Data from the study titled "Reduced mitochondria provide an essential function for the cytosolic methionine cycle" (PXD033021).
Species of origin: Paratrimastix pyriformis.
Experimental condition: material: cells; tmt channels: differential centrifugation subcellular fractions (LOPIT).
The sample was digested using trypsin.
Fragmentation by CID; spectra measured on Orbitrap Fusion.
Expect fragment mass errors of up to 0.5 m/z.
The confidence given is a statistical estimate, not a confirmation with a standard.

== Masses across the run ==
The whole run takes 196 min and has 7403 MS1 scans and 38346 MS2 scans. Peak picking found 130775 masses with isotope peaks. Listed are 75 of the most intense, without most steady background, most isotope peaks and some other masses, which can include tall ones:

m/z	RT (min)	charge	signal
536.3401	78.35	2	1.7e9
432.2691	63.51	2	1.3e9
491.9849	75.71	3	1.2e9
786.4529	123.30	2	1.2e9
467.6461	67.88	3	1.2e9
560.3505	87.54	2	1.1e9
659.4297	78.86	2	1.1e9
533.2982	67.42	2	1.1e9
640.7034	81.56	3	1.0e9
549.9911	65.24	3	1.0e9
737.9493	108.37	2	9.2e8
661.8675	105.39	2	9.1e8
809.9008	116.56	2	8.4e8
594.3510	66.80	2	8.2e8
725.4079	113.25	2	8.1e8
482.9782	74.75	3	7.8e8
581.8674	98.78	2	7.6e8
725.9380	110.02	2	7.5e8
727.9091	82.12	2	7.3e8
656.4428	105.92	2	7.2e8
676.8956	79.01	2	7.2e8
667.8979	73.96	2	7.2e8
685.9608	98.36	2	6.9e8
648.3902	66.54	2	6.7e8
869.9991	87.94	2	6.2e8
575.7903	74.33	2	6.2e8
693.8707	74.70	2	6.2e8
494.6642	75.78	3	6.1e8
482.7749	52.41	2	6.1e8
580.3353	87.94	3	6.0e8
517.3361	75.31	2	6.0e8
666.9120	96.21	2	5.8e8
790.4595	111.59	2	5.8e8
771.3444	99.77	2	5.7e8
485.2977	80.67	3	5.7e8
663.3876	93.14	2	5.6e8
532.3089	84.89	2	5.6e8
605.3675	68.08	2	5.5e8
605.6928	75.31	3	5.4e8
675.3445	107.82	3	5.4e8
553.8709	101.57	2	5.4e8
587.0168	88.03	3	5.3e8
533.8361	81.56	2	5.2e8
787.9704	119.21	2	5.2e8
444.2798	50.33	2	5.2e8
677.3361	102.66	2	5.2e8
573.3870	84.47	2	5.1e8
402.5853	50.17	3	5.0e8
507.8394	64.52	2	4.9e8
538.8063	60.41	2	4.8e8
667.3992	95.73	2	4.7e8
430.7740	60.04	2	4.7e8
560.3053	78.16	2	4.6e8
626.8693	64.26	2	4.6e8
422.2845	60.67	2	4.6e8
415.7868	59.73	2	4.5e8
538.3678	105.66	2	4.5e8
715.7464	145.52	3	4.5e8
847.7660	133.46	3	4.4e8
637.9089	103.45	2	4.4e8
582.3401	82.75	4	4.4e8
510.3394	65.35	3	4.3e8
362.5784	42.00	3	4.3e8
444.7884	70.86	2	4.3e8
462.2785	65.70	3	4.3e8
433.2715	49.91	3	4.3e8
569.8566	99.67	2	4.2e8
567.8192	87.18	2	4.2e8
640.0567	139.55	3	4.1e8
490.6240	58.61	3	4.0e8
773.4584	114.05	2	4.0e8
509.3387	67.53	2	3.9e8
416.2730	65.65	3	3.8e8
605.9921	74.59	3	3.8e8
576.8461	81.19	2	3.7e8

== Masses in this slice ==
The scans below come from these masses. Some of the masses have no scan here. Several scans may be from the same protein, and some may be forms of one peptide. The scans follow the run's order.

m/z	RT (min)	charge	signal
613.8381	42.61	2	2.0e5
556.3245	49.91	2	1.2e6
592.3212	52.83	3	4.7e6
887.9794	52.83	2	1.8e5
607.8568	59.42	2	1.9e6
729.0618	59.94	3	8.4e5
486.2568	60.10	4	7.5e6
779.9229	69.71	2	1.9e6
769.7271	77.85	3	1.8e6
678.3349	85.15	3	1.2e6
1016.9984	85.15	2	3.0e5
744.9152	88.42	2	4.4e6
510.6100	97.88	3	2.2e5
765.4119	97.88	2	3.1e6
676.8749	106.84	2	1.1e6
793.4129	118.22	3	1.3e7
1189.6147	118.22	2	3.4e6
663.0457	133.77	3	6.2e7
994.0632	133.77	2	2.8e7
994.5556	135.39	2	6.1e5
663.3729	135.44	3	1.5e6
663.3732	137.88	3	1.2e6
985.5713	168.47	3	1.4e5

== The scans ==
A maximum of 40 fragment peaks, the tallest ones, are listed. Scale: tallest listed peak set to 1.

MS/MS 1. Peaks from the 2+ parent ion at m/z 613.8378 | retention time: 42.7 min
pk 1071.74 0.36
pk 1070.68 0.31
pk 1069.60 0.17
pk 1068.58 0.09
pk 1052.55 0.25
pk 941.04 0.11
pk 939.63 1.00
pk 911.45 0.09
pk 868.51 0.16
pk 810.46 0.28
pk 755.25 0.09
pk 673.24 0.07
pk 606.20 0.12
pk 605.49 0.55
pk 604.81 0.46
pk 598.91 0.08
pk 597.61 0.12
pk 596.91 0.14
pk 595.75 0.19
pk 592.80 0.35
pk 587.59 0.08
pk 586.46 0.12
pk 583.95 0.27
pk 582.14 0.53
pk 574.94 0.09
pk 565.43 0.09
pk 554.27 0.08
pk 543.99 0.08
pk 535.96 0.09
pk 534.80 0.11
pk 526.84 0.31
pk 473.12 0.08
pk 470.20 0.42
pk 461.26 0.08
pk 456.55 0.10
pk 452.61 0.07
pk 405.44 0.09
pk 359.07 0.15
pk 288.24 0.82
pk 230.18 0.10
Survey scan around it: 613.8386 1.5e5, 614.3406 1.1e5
Ranking: {"[+229.1629]-ELNSHELR": "99%"}
Protein: pyridoxal kinase (PAPYR_414, A0ABQ8UVM8)
Interpreted peaks:
288.24,y2
554.27,y4
868.51,y7
586.46,b3
673.24,b4
810.46,b5
939.63,b6
470.20,b6(2+)
1052.55,b7
526.84,b7(2+)
604.81,prec-18(2+)

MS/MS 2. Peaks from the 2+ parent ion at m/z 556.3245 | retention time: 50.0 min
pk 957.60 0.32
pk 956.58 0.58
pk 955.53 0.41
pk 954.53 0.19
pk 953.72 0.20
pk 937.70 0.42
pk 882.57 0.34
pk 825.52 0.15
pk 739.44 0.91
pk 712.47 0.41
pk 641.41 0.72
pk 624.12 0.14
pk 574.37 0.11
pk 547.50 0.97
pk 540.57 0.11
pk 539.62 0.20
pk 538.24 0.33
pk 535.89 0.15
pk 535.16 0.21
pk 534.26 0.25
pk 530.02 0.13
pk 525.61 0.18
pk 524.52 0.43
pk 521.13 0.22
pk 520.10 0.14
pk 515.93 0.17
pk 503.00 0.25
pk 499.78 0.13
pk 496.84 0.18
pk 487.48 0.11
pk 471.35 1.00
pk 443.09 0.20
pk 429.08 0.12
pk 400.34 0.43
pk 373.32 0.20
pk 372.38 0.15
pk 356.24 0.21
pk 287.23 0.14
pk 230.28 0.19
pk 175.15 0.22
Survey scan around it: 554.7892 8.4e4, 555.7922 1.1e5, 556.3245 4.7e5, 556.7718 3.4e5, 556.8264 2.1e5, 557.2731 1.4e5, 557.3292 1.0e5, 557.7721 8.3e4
Ranking: {"[+229.1629]-GLAPGNPTR": "90%"}
Protein: N-acetyltransferase domain-containing protein (PAPYR_4448, A0ABQ8UNU0)
Interpreted peaks:
175.15,y1
373.32,y3
641.41,y6
712.47,y7
825.52,y8
287.23,b1
400.34,b2
471.35,b3
739.44,b6
937.70,b8
356.24,y3-17
372.38,a2
547.50,prec-18(2+)

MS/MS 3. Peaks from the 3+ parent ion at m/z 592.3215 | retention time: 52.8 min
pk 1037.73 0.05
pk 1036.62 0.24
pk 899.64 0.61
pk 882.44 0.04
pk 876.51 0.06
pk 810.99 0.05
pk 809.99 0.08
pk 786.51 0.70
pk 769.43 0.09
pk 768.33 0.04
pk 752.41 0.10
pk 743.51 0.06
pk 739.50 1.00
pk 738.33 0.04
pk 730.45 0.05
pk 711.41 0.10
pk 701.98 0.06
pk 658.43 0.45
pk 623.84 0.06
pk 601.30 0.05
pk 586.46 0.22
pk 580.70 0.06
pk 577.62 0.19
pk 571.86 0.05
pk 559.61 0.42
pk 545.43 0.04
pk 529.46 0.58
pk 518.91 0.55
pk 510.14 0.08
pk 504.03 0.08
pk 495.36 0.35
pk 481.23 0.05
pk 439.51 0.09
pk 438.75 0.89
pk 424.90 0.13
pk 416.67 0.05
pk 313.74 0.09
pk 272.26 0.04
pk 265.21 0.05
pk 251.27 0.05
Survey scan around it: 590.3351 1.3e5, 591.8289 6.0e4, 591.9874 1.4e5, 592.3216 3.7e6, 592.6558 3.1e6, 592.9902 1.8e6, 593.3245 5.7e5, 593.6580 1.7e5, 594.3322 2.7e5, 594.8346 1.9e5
Ranking: {"[+229.1629]-QGNPLHLQGNNTPR": "99%"}
Protein: Thiol peroxidase (PAPYR_3549, A0ABQ8UNY7)
Interpreted peaks:
272.26,y2
601.30,y5
658.43,y6
786.51,y7
899.64,y8
1036.62,y9
518.91,y9(2+)
623.84,y11(2+)
529.46,b3
313.74,b4(2+)
739.50,b5
876.51,b6
438.75,b6(2+)
495.36,b7(2+)
559.61,b8(2+)
701.98,b11(2+)
752.41,b12(2+)
769.43,y7-17
743.51,b12-18(2+)
586.46,prec-18(3+)
1037.73,y9 M+1

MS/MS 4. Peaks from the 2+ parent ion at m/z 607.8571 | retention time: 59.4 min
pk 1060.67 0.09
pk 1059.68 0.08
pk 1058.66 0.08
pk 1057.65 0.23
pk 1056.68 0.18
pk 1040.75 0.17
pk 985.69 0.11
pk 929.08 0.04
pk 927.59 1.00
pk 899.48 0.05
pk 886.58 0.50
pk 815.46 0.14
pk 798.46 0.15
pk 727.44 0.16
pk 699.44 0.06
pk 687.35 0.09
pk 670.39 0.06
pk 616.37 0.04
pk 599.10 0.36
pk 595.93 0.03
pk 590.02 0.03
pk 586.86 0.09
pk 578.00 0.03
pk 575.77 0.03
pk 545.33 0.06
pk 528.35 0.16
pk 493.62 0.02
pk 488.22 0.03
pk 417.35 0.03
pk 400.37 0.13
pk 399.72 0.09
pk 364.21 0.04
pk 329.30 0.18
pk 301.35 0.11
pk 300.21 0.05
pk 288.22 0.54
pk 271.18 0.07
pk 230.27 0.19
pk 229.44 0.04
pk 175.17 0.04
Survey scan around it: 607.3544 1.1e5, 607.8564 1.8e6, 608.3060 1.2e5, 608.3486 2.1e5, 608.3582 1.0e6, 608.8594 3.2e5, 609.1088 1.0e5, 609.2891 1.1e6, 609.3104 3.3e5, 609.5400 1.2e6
Ranking: {"[+229.1629]-VAQAQAELR": "99%"}
Protein: Uncharacterized protein (PAPYR_4969, A0ABQ8UME4)
Interpreted peaks:
175.17,y1
288.22,y2
417.35,y3
488.22,y4
616.37,y5
687.35,y6
815.46,y7
886.58,y8
329.30,b1
400.37,b2
528.35,b3
727.44,b5
798.46,b6
927.59,b7
1040.75,b8
271.18,y2-17
670.39,y6-17
301.35,a1
699.44,a5
899.48,a7
599.10,prec-18(2+)

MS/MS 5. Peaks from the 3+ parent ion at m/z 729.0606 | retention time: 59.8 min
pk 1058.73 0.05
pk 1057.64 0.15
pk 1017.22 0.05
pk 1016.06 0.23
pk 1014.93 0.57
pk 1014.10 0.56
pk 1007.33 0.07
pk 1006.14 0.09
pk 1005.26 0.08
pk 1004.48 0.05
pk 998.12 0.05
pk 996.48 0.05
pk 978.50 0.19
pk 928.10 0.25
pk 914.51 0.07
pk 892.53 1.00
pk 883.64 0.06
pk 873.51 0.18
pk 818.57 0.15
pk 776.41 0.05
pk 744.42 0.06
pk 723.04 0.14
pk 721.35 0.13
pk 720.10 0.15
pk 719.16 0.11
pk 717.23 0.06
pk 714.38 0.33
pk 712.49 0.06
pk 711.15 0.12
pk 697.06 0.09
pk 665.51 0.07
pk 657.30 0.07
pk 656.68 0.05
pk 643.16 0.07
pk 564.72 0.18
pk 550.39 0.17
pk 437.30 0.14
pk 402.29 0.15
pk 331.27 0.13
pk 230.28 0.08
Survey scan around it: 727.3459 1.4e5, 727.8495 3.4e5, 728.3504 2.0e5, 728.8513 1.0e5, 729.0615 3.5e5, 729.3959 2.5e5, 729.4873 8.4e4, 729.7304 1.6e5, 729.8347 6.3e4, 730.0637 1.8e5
Ranking: {"[+229.1629]-TAPGSTPMRPSPPESSK[+229.1629]": "99%"}
Protein: Uncharacterized protein (PAPYR_4969, A0ABQ8UME4)
Interpreted peaks:
550.39,y3
776.41,y5
873.51,y6
437.30,y6(2+)
1057.64,y8
721.35,y11(2+)
892.53,y15(2+)
928.10,y16(2+)
331.27,b1
402.29,b2
744.42,b6
564.72,b9(2+)
818.57,b14(2+)
712.49,y11-18(2+)
883.64,y15-18(2+)
723.04,prec-18(3+)
1058.73,y8 M+1

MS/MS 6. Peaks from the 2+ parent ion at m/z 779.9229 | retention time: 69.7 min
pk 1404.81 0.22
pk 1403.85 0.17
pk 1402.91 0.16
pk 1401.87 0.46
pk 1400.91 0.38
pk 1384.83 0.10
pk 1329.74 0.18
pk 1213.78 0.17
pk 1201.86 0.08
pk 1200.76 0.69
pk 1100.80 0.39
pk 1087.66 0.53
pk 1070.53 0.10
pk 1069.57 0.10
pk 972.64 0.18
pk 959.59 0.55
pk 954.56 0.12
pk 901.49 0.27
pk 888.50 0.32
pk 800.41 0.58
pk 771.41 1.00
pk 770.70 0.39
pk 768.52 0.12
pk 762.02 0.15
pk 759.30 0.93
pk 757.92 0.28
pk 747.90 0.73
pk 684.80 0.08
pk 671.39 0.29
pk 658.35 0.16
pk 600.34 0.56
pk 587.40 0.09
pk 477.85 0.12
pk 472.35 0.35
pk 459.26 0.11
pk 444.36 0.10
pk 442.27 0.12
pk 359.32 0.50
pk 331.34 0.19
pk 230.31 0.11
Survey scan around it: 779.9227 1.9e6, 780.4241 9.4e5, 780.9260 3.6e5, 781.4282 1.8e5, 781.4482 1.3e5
Ranking: {"[+229.1629]-ELQAETAQLNGR": "99%"}
Protein: Uncharacterized protein (PAPYR_4969, A0ABQ8UME4)
Interpreted peaks:
459.26,y4
587.40,y5
658.35,y6
759.30,y7
888.50,y8
959.59,y9
1087.66,y10
1200.76,y11
359.32,b1
472.35,b2
600.34,b3
671.39,b4
800.41,b5
901.49,b6
972.64,b7
1100.80,b8
1213.78,b9
1384.83,b11
442.27,y4-17
1069.57,y10-18
1070.53,y10-17
954.56,b7-18
331.34,a1
444.36,a2
771.41,prec-18(2+)
1201.86,y11 M+1

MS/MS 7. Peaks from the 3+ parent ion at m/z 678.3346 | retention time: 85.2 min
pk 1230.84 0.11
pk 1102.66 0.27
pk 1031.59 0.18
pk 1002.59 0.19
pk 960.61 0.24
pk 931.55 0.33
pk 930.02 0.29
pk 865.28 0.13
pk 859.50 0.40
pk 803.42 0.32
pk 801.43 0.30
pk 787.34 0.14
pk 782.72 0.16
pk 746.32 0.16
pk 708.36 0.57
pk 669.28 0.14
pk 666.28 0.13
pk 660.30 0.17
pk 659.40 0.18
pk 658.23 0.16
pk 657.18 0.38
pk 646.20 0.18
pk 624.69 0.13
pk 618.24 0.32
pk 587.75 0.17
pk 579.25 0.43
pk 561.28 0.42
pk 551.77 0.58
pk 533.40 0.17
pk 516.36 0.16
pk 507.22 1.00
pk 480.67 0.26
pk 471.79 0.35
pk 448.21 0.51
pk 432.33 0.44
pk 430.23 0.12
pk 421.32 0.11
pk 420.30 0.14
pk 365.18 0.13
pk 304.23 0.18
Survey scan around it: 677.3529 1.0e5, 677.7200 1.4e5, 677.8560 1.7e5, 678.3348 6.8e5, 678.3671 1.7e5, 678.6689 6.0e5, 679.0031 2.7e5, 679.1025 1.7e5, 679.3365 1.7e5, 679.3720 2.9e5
Ranking: {"[+229.1629]-DAQDSITAAQQGWQER": "99%"}
Protein: Uncharacterized protein (PAPYR_4969, A0ABQ8UME4)
Interpreted peaks:
304.23,y2
432.33,y3
618.24,y4
803.42,y6
931.55,y7
1002.59,y8
587.75,y10(2+)
659.40,b4
746.32,b5
859.50,b6
960.61,b7
1031.59,b8
1102.66,b9
551.77,b9(2+)
1230.84,b10
708.36,b12(2+)
801.43,b13(2+)
930.02,b15(2+)
516.36,a3 or b8(2+)

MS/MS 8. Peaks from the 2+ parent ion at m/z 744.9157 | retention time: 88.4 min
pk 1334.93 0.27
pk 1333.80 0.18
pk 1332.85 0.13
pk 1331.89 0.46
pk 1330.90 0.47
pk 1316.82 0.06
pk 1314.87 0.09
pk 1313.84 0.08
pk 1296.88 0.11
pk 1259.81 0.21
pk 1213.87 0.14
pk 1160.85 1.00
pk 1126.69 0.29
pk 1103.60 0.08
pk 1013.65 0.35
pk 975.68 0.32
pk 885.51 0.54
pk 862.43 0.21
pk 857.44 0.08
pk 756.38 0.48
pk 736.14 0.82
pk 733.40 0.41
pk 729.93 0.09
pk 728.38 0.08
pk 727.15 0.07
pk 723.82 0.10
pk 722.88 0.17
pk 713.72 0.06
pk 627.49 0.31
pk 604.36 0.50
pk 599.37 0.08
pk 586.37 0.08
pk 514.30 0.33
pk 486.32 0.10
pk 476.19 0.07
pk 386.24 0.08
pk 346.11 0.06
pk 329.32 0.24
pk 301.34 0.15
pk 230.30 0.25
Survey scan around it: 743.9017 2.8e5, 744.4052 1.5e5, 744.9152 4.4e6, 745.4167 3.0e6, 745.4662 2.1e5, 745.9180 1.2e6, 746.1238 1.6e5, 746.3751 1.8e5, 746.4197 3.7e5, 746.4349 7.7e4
Ranking: {"[+229.1629]-VGQLEEQLSTR": "99%"}
Protein: Uncharacterized protein (PAPYR_4969, A0ABQ8UME4)
Interpreted peaks:
476.19,y4
604.36,y5
733.40,y6
862.43,y7
975.68,y8
1103.60,y9
1160.85,y10
329.32,b1
386.24,b2
514.30,b3
627.49,b4
756.38,b5
885.51,b6
1013.65,b7
1126.69,b8
1213.87,b9
1314.87,b10
346.11,y3-17
586.37,y5-18
1296.88,b10-18
301.34,a1
486.32,a3
599.37,a4
736.14,prec-18(2+)

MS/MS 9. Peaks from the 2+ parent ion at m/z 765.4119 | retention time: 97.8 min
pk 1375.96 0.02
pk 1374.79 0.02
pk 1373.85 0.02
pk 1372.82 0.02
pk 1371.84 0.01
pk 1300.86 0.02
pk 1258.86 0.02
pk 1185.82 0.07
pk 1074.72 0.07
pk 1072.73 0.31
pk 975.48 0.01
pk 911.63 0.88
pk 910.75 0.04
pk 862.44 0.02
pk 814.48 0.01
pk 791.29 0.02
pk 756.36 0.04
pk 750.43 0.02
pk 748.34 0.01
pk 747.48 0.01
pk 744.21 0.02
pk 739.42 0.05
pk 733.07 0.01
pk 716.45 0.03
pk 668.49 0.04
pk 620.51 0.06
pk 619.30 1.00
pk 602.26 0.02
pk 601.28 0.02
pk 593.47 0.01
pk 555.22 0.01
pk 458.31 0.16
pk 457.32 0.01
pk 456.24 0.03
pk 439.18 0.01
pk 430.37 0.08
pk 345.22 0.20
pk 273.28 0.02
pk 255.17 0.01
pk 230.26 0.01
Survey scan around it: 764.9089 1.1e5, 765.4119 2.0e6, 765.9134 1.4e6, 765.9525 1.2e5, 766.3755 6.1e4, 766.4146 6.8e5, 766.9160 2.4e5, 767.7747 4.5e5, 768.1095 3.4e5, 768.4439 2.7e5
Ranking: {"[+229.1629]-DIPLAGDYPSPR": "99%"}
Protein: Kelch repeat (PAPYR_6933, A0ABQ8UE86)
Interpreted peaks:
456.24,y4
619.30,y5
862.44,y8
1072.73,y10
1185.82,y11
345.22,b1
458.31,b2
668.49,b4
739.42,b5
911.63,b7
1074.72,b8
1258.86,b10
601.28,y5-18
716.45,y6-18
430.37,a2
756.36,prec-18(2+)
457.32,y4 M+1

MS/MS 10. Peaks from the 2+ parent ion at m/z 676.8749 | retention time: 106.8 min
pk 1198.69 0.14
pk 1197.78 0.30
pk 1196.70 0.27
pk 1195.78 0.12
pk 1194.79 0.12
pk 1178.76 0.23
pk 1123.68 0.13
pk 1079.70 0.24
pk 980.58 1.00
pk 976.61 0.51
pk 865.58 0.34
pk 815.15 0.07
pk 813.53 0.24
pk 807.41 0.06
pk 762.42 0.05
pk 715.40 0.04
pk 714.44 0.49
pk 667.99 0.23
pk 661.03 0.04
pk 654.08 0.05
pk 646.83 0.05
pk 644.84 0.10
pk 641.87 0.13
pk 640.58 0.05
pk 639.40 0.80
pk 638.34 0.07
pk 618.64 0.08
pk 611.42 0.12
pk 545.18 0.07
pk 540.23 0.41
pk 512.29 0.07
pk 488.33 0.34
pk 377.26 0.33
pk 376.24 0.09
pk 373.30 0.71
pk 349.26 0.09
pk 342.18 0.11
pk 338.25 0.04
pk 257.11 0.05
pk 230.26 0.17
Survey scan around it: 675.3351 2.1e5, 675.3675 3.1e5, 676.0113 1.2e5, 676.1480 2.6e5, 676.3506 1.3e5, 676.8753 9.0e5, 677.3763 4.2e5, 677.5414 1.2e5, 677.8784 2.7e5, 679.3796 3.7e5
Ranking: {"[+229.1629]-FYVPEDVVR": "99%"}
Protein: pyridoxal kinase (PAPYR_414, A0ABQ8UVM8)
Interpreted peaks:
373.30,y3
488.33,y4
714.44,y6
813.53,y7
976.61,y8
377.26,b1
540.23,b2
639.40,b3
865.58,b5
980.58,b6
1079.70,b7
1178.76,b8
257.11,y2-17
349.26,a1
512.29,a2
611.42,a3
667.99,prec-18(2+)
640.58,b3 M+1
715.40,y6 M+1

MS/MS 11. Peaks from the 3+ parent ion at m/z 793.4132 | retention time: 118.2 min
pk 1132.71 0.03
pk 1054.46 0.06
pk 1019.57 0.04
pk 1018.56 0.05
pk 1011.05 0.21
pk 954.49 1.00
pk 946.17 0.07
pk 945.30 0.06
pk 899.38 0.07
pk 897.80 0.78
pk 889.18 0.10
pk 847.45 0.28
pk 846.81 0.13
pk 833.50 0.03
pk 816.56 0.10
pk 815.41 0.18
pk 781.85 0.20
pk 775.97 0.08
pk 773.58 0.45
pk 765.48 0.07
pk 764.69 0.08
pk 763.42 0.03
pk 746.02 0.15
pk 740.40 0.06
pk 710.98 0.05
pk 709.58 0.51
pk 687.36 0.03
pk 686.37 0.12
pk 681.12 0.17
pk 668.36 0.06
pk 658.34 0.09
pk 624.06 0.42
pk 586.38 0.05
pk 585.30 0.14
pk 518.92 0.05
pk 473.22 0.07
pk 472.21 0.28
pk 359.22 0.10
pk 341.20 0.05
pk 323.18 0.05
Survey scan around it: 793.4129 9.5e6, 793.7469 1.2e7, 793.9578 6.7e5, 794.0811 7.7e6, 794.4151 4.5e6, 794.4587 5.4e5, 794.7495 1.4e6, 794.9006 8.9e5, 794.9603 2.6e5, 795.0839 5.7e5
Relative to scan 3, the neutral mass is about 603.28 Da heavier. Shared peaks include that scan's y6, y8, y9(2+) and y11(2+). Shifted by that mass, divided by the ion's charge: scan 3's b6(2+) to 740.40 (b13(2+) here).
Ranking: {"[+42.0106]-TSQIITFQGNPLHLQGNNTPR": "99%"}
Protein: Thiol peroxidase (PAPYR_3549, A0ABQ8UNY7)
Interpreted peaks:
658.34,y6
899.38,y8
518.92,y9(2+)
624.06,y11(2+)
681.12,y12(2+)
709.58,y13(2+)
773.58,y14(2+)
846.81,y15(2+)
897.80,y16(2+)
954.49,y17(2+)
746.02,y20(3+)
359.22,b3
472.21,b4
585.30,b5
686.37,b6
833.50,b7
740.40,b13(2+)
341.20,b3-18
668.36,b6-18
815.41,b7-18
473.22,b4 M+1
586.38,b5 M+1
687.36,b6 M+1
816.56,b7-18 M+1

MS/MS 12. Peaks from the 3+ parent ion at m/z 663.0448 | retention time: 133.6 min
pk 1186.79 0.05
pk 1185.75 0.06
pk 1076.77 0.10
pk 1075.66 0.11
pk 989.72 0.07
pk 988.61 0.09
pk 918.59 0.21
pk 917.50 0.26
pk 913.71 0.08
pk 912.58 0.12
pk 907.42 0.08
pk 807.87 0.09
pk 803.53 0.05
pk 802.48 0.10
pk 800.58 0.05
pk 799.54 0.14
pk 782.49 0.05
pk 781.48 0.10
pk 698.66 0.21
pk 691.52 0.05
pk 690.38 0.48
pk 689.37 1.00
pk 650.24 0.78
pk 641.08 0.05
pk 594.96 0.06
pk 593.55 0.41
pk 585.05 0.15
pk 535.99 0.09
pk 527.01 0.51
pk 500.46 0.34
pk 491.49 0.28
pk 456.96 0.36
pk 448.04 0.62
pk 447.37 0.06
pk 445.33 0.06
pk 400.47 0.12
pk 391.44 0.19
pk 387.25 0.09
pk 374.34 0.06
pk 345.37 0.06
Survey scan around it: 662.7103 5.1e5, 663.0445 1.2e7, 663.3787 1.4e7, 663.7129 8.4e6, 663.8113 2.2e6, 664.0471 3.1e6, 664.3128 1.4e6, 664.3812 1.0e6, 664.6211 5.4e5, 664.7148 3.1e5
Ranking: {"[+229.1629]-GAQVLTISADLPFAQAR": "99%"}
Protein: Thiol peroxidase (PAPYR_3549, A0ABQ8UNY7)
Interpreted peaks:
374.34,y3
445.33,y4
689.37,y6
345.37,y6(2+)
802.48,y7
917.50,y8
988.61,y9
1075.66,y10
594.96,y11(2+)
799.54,b6
400.47,b6(2+)
912.58,b7
456.96,b7(2+)
500.46,b8(2+)
535.99,b9(2+)
1185.75,b10
593.55,b10(2+)
650.24,b11(2+)
698.66,b12(2+)
807.87,b14(2+)
907.42,b16(2+)
781.48,b6-18
491.49,b8-18(2+)
527.01,b9-18(2+)
641.08,b11-18(2+)
690.38,y6 M+1
800.58,b6 M+1
803.53,y7 M+1
913.71,b7 M+1
989.72,y9 M+1
1186.79,b10 M+1

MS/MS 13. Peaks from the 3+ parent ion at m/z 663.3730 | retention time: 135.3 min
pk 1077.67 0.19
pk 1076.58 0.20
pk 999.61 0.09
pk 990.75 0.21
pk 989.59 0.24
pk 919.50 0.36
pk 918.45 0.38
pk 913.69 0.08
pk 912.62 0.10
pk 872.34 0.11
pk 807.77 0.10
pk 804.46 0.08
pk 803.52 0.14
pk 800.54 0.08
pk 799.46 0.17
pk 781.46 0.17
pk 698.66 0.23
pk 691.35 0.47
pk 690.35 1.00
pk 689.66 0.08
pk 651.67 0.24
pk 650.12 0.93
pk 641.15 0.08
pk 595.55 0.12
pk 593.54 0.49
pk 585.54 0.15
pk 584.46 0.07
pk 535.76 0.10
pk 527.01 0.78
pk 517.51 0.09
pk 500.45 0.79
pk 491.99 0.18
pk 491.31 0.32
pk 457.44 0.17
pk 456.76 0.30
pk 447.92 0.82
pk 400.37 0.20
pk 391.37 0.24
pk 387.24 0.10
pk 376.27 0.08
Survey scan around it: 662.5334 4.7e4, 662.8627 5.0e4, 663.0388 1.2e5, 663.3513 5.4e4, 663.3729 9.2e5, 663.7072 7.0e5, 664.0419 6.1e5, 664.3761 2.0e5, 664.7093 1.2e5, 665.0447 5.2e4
Compared with scan 12, the neutral mass is about 0.98 Da heavier. The peaks in common include that scan's b6, b7, b8(2+), b9(2+), b11(2+) and b14(2+).
Ranking: {"[+229.1629]-GAQVLTISADLPFAQ[+0.9840]AR": "90%"}
Protein: Thiol peroxidase (PAPYR_3549, A0ABQ8UNY7)
Interpreted peaks:
690.35,y6
803.52,y7
918.45,y8
989.59,y9
1076.58,y10
595.55,y11(2+)
585.54,b4
799.46,b6
912.62,b7
999.61,b8
500.45,b8(2+)
535.76,b9(2+)
650.12,b11(2+)
807.77,b14(2+)
872.34,b15(2+)
781.46,b6-18
491.31,b8-18(2+)
527.01,b9-18(2+)
584.46,b10-18(2+)
641.15,b11-18(2+)
689.66,b12-18(2+)
593.54,b10(2+) or y5
698.66,b12(2+) or b5
691.35,y6 M+1
800.54,b6 M+1
804.46,y7 M+1

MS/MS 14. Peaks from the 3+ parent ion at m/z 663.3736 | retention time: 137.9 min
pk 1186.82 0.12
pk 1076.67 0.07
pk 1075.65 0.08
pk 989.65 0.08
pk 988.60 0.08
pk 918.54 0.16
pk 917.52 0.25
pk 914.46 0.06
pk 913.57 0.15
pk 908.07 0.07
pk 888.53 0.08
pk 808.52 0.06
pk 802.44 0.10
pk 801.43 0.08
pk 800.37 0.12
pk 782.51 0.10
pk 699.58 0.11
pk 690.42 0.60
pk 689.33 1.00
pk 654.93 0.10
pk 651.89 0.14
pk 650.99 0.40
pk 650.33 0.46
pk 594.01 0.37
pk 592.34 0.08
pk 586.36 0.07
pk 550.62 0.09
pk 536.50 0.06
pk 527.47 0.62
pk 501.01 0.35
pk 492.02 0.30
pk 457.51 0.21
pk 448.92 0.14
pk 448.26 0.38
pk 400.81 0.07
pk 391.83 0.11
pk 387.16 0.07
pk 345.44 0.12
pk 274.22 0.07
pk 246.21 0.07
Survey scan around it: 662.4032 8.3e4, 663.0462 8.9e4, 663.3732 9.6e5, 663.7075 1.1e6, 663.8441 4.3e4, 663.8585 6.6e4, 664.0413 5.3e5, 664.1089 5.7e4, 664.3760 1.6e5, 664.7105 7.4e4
Compared with scan 12, this peptide measures about 0.99 Da heavier. The peaks in common include that scan's b10(2+), b11(2+), y6, y6(2+), y7, y8, y9 and y10.
Ranking: {"[+229.1629]-GAQ[+0.9840]VLTISADLPFAQAR": "90%"}
Protein: Thiol peroxidase (PAPYR_3549, A0ABQ8UNY7)
Interpreted peaks:
246.21,y2
592.34,y5
689.33,y6
345.44,y6(2+)
802.44,y7
917.52,y8
988.60,y9
1075.65,y10
586.36,b4
699.58,b5
800.37,b6
400.81,b6(2+)
913.57,b7
457.51,b7(2+)
501.01,b8(2+)
536.50,b9(2+)
1186.82,b10
594.01,b10(2+)
650.33,b11(2+)
782.51,b6-18
492.02,b8-18(2+)
527.47,b9-18(2+)
801.43,b6 M+1
914.46,b7 M+1
918.54,y8 M+1

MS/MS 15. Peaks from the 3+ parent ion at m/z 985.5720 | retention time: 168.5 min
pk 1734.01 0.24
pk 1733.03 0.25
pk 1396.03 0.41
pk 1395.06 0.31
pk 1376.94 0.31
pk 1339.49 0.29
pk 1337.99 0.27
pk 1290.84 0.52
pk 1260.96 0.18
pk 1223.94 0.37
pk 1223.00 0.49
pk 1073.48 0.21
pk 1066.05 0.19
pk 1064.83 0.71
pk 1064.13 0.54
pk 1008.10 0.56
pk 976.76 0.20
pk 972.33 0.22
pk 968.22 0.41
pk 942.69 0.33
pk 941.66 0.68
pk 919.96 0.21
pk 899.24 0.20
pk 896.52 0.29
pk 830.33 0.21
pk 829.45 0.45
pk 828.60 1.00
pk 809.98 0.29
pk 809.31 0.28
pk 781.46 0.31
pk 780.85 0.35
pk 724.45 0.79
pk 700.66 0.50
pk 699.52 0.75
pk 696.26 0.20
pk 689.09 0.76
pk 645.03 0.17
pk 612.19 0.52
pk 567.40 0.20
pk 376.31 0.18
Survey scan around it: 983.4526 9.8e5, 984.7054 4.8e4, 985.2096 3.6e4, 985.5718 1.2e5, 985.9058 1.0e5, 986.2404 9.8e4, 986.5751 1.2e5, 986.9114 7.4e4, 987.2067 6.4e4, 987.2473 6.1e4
Ranking: {"[+229.1629]-GLYQTNAAGSLAALGDPLAIEPLLK[+229.1629]": "90%"}
Protein: Uncharacterized protein (PAPYR_6300, A0ABQ8UFI9)
Interpreted peaks:
376.31,y1
699.52,y4
828.60,y5
941.66,y6
1223.00,y9
612.19,y9(2+)
1337.99,y10
1395.06,y11
1376.94,b12
689.09,b12(2+)
724.45,b13(2+)
780.85,b14(2+)
809.31,b15(2+)
1733.03,b16
972.33,b18(2+)
1064.13,b20(2+)
1073.48,y20-18(2+)
829.45,y5 M+1
942.69,y6 M+1
1223.94,y9 M+1
1734.01,b16 M+1

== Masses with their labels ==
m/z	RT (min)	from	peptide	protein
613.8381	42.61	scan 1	[+229.1629]-ELNSHELR	pyridoxal kinase (A0ABQ8UVM8)
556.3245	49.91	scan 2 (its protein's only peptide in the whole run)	[+229.1629]-GLAPGNPTR	N-acetyltransferase domain-containing protein (A0ABQ8UNU0) (rests on one peptide)
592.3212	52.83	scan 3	[+229.1629]-QGNPLHLQGNNTPR	Thiol peroxidase (A0ABQ8UNY7)
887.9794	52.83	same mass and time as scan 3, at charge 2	[+229.1629]-QGNPLHLQGNNTPR	Thiol peroxidase (A0ABQ8UNY7)
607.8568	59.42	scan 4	[+229.1629]-VAQAQAELR	Uncharacterized protein (A0ABQ8UME4)
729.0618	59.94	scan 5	[+229.1629]-TAPGSTPMRPSPPESSK[+229.1629]	Uncharacterized protein (A0ABQ8UME4)
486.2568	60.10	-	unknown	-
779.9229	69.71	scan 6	[+229.1629]-ELQAETAQLNGR	Uncharacterized protein (A0ABQ8UME4)
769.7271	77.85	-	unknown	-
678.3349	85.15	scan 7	[+229.1629]-DAQDSITAAQQGWQER	Uncharacterized protein (A0ABQ8UME4)
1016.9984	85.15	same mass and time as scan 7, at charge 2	[+229.1629]-DAQDSITAAQQGWQER	Uncharacterized protein (A0ABQ8UME4)
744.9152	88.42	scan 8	[+229.1629]-VGQLEEQLSTR	Uncharacterized protein (A0ABQ8UME4)
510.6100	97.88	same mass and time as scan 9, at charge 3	[+229.1629]-DIPLAGDYPSPR	Kelch repeat (A0ABQ8UE86)
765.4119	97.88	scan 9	[+229.1629]-DIPLAGDYPSPR	Kelch repeat (A0ABQ8UE86)
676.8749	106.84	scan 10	[+229.1629]-FYVPEDVVR	pyridoxal kinase (A0ABQ8UVM8)
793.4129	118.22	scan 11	[+42.0106]-TSQIITFQGNPLHLQGNNTPR	Thiol peroxidase (A0ABQ8UNY7)
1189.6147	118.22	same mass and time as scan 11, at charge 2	[+42.0106]-TSQIITFQGNPLHLQGNNTPR	Thiol peroxidase (A0ABQ8UNY7)
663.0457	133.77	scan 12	[+229.1629]-GAQVLTISADLPFAQAR	Thiol peroxidase (A0ABQ8UNY7)
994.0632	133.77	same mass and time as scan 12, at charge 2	[+229.1629]-GAQVLTISADLPFAQAR	Thiol peroxidase (A0ABQ8UNY7)
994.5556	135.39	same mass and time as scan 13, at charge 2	[+229.1629]-GAQVLTISADLPFAQ[+0.9840]AR	Thiol peroxidase (A0ABQ8UNY7)
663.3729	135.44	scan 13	[+229.1629]-GAQVLTISADLPFAQ[+0.9840]AR	Thiol peroxidase (A0ABQ8UNY7)
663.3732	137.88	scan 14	[+229.1629]-GAQ[+0.9840]VLTISADLPFAQAR	Thiol peroxidase (A0ABQ8UNY7)
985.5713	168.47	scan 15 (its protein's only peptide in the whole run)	[+229.1629]-GLYQTNAAGSLAALGDPLAIEPLLK[+229.1629]	Uncharacterized protein (A0ABQ8UFI9) (rests on one peptide)

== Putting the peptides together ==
- Scans 1 and 10: 2 peptides of pyridoxal kinase (PAPYR_414, A0ABQ8UVM8). These scans cover residues 59-67 and 205-212 of its 271 residues.
- Scans 3, 11, 12, 13 and 14: 3 peptides of Thiol peroxidase (PAPYR_3549, A0ABQ8UNY7). These scans cover residues 2-22 and 78-94 of its 171 residues.
- Scans 4, 5, 6, 7 and 8: 5 peptides of Uncharacterized protein (PAPYR_4969, A0ABQ8UME4). These scans cover residues 508-524, 653-661, 760-775, 805-815 and 1131-1142 of its 1233 residues.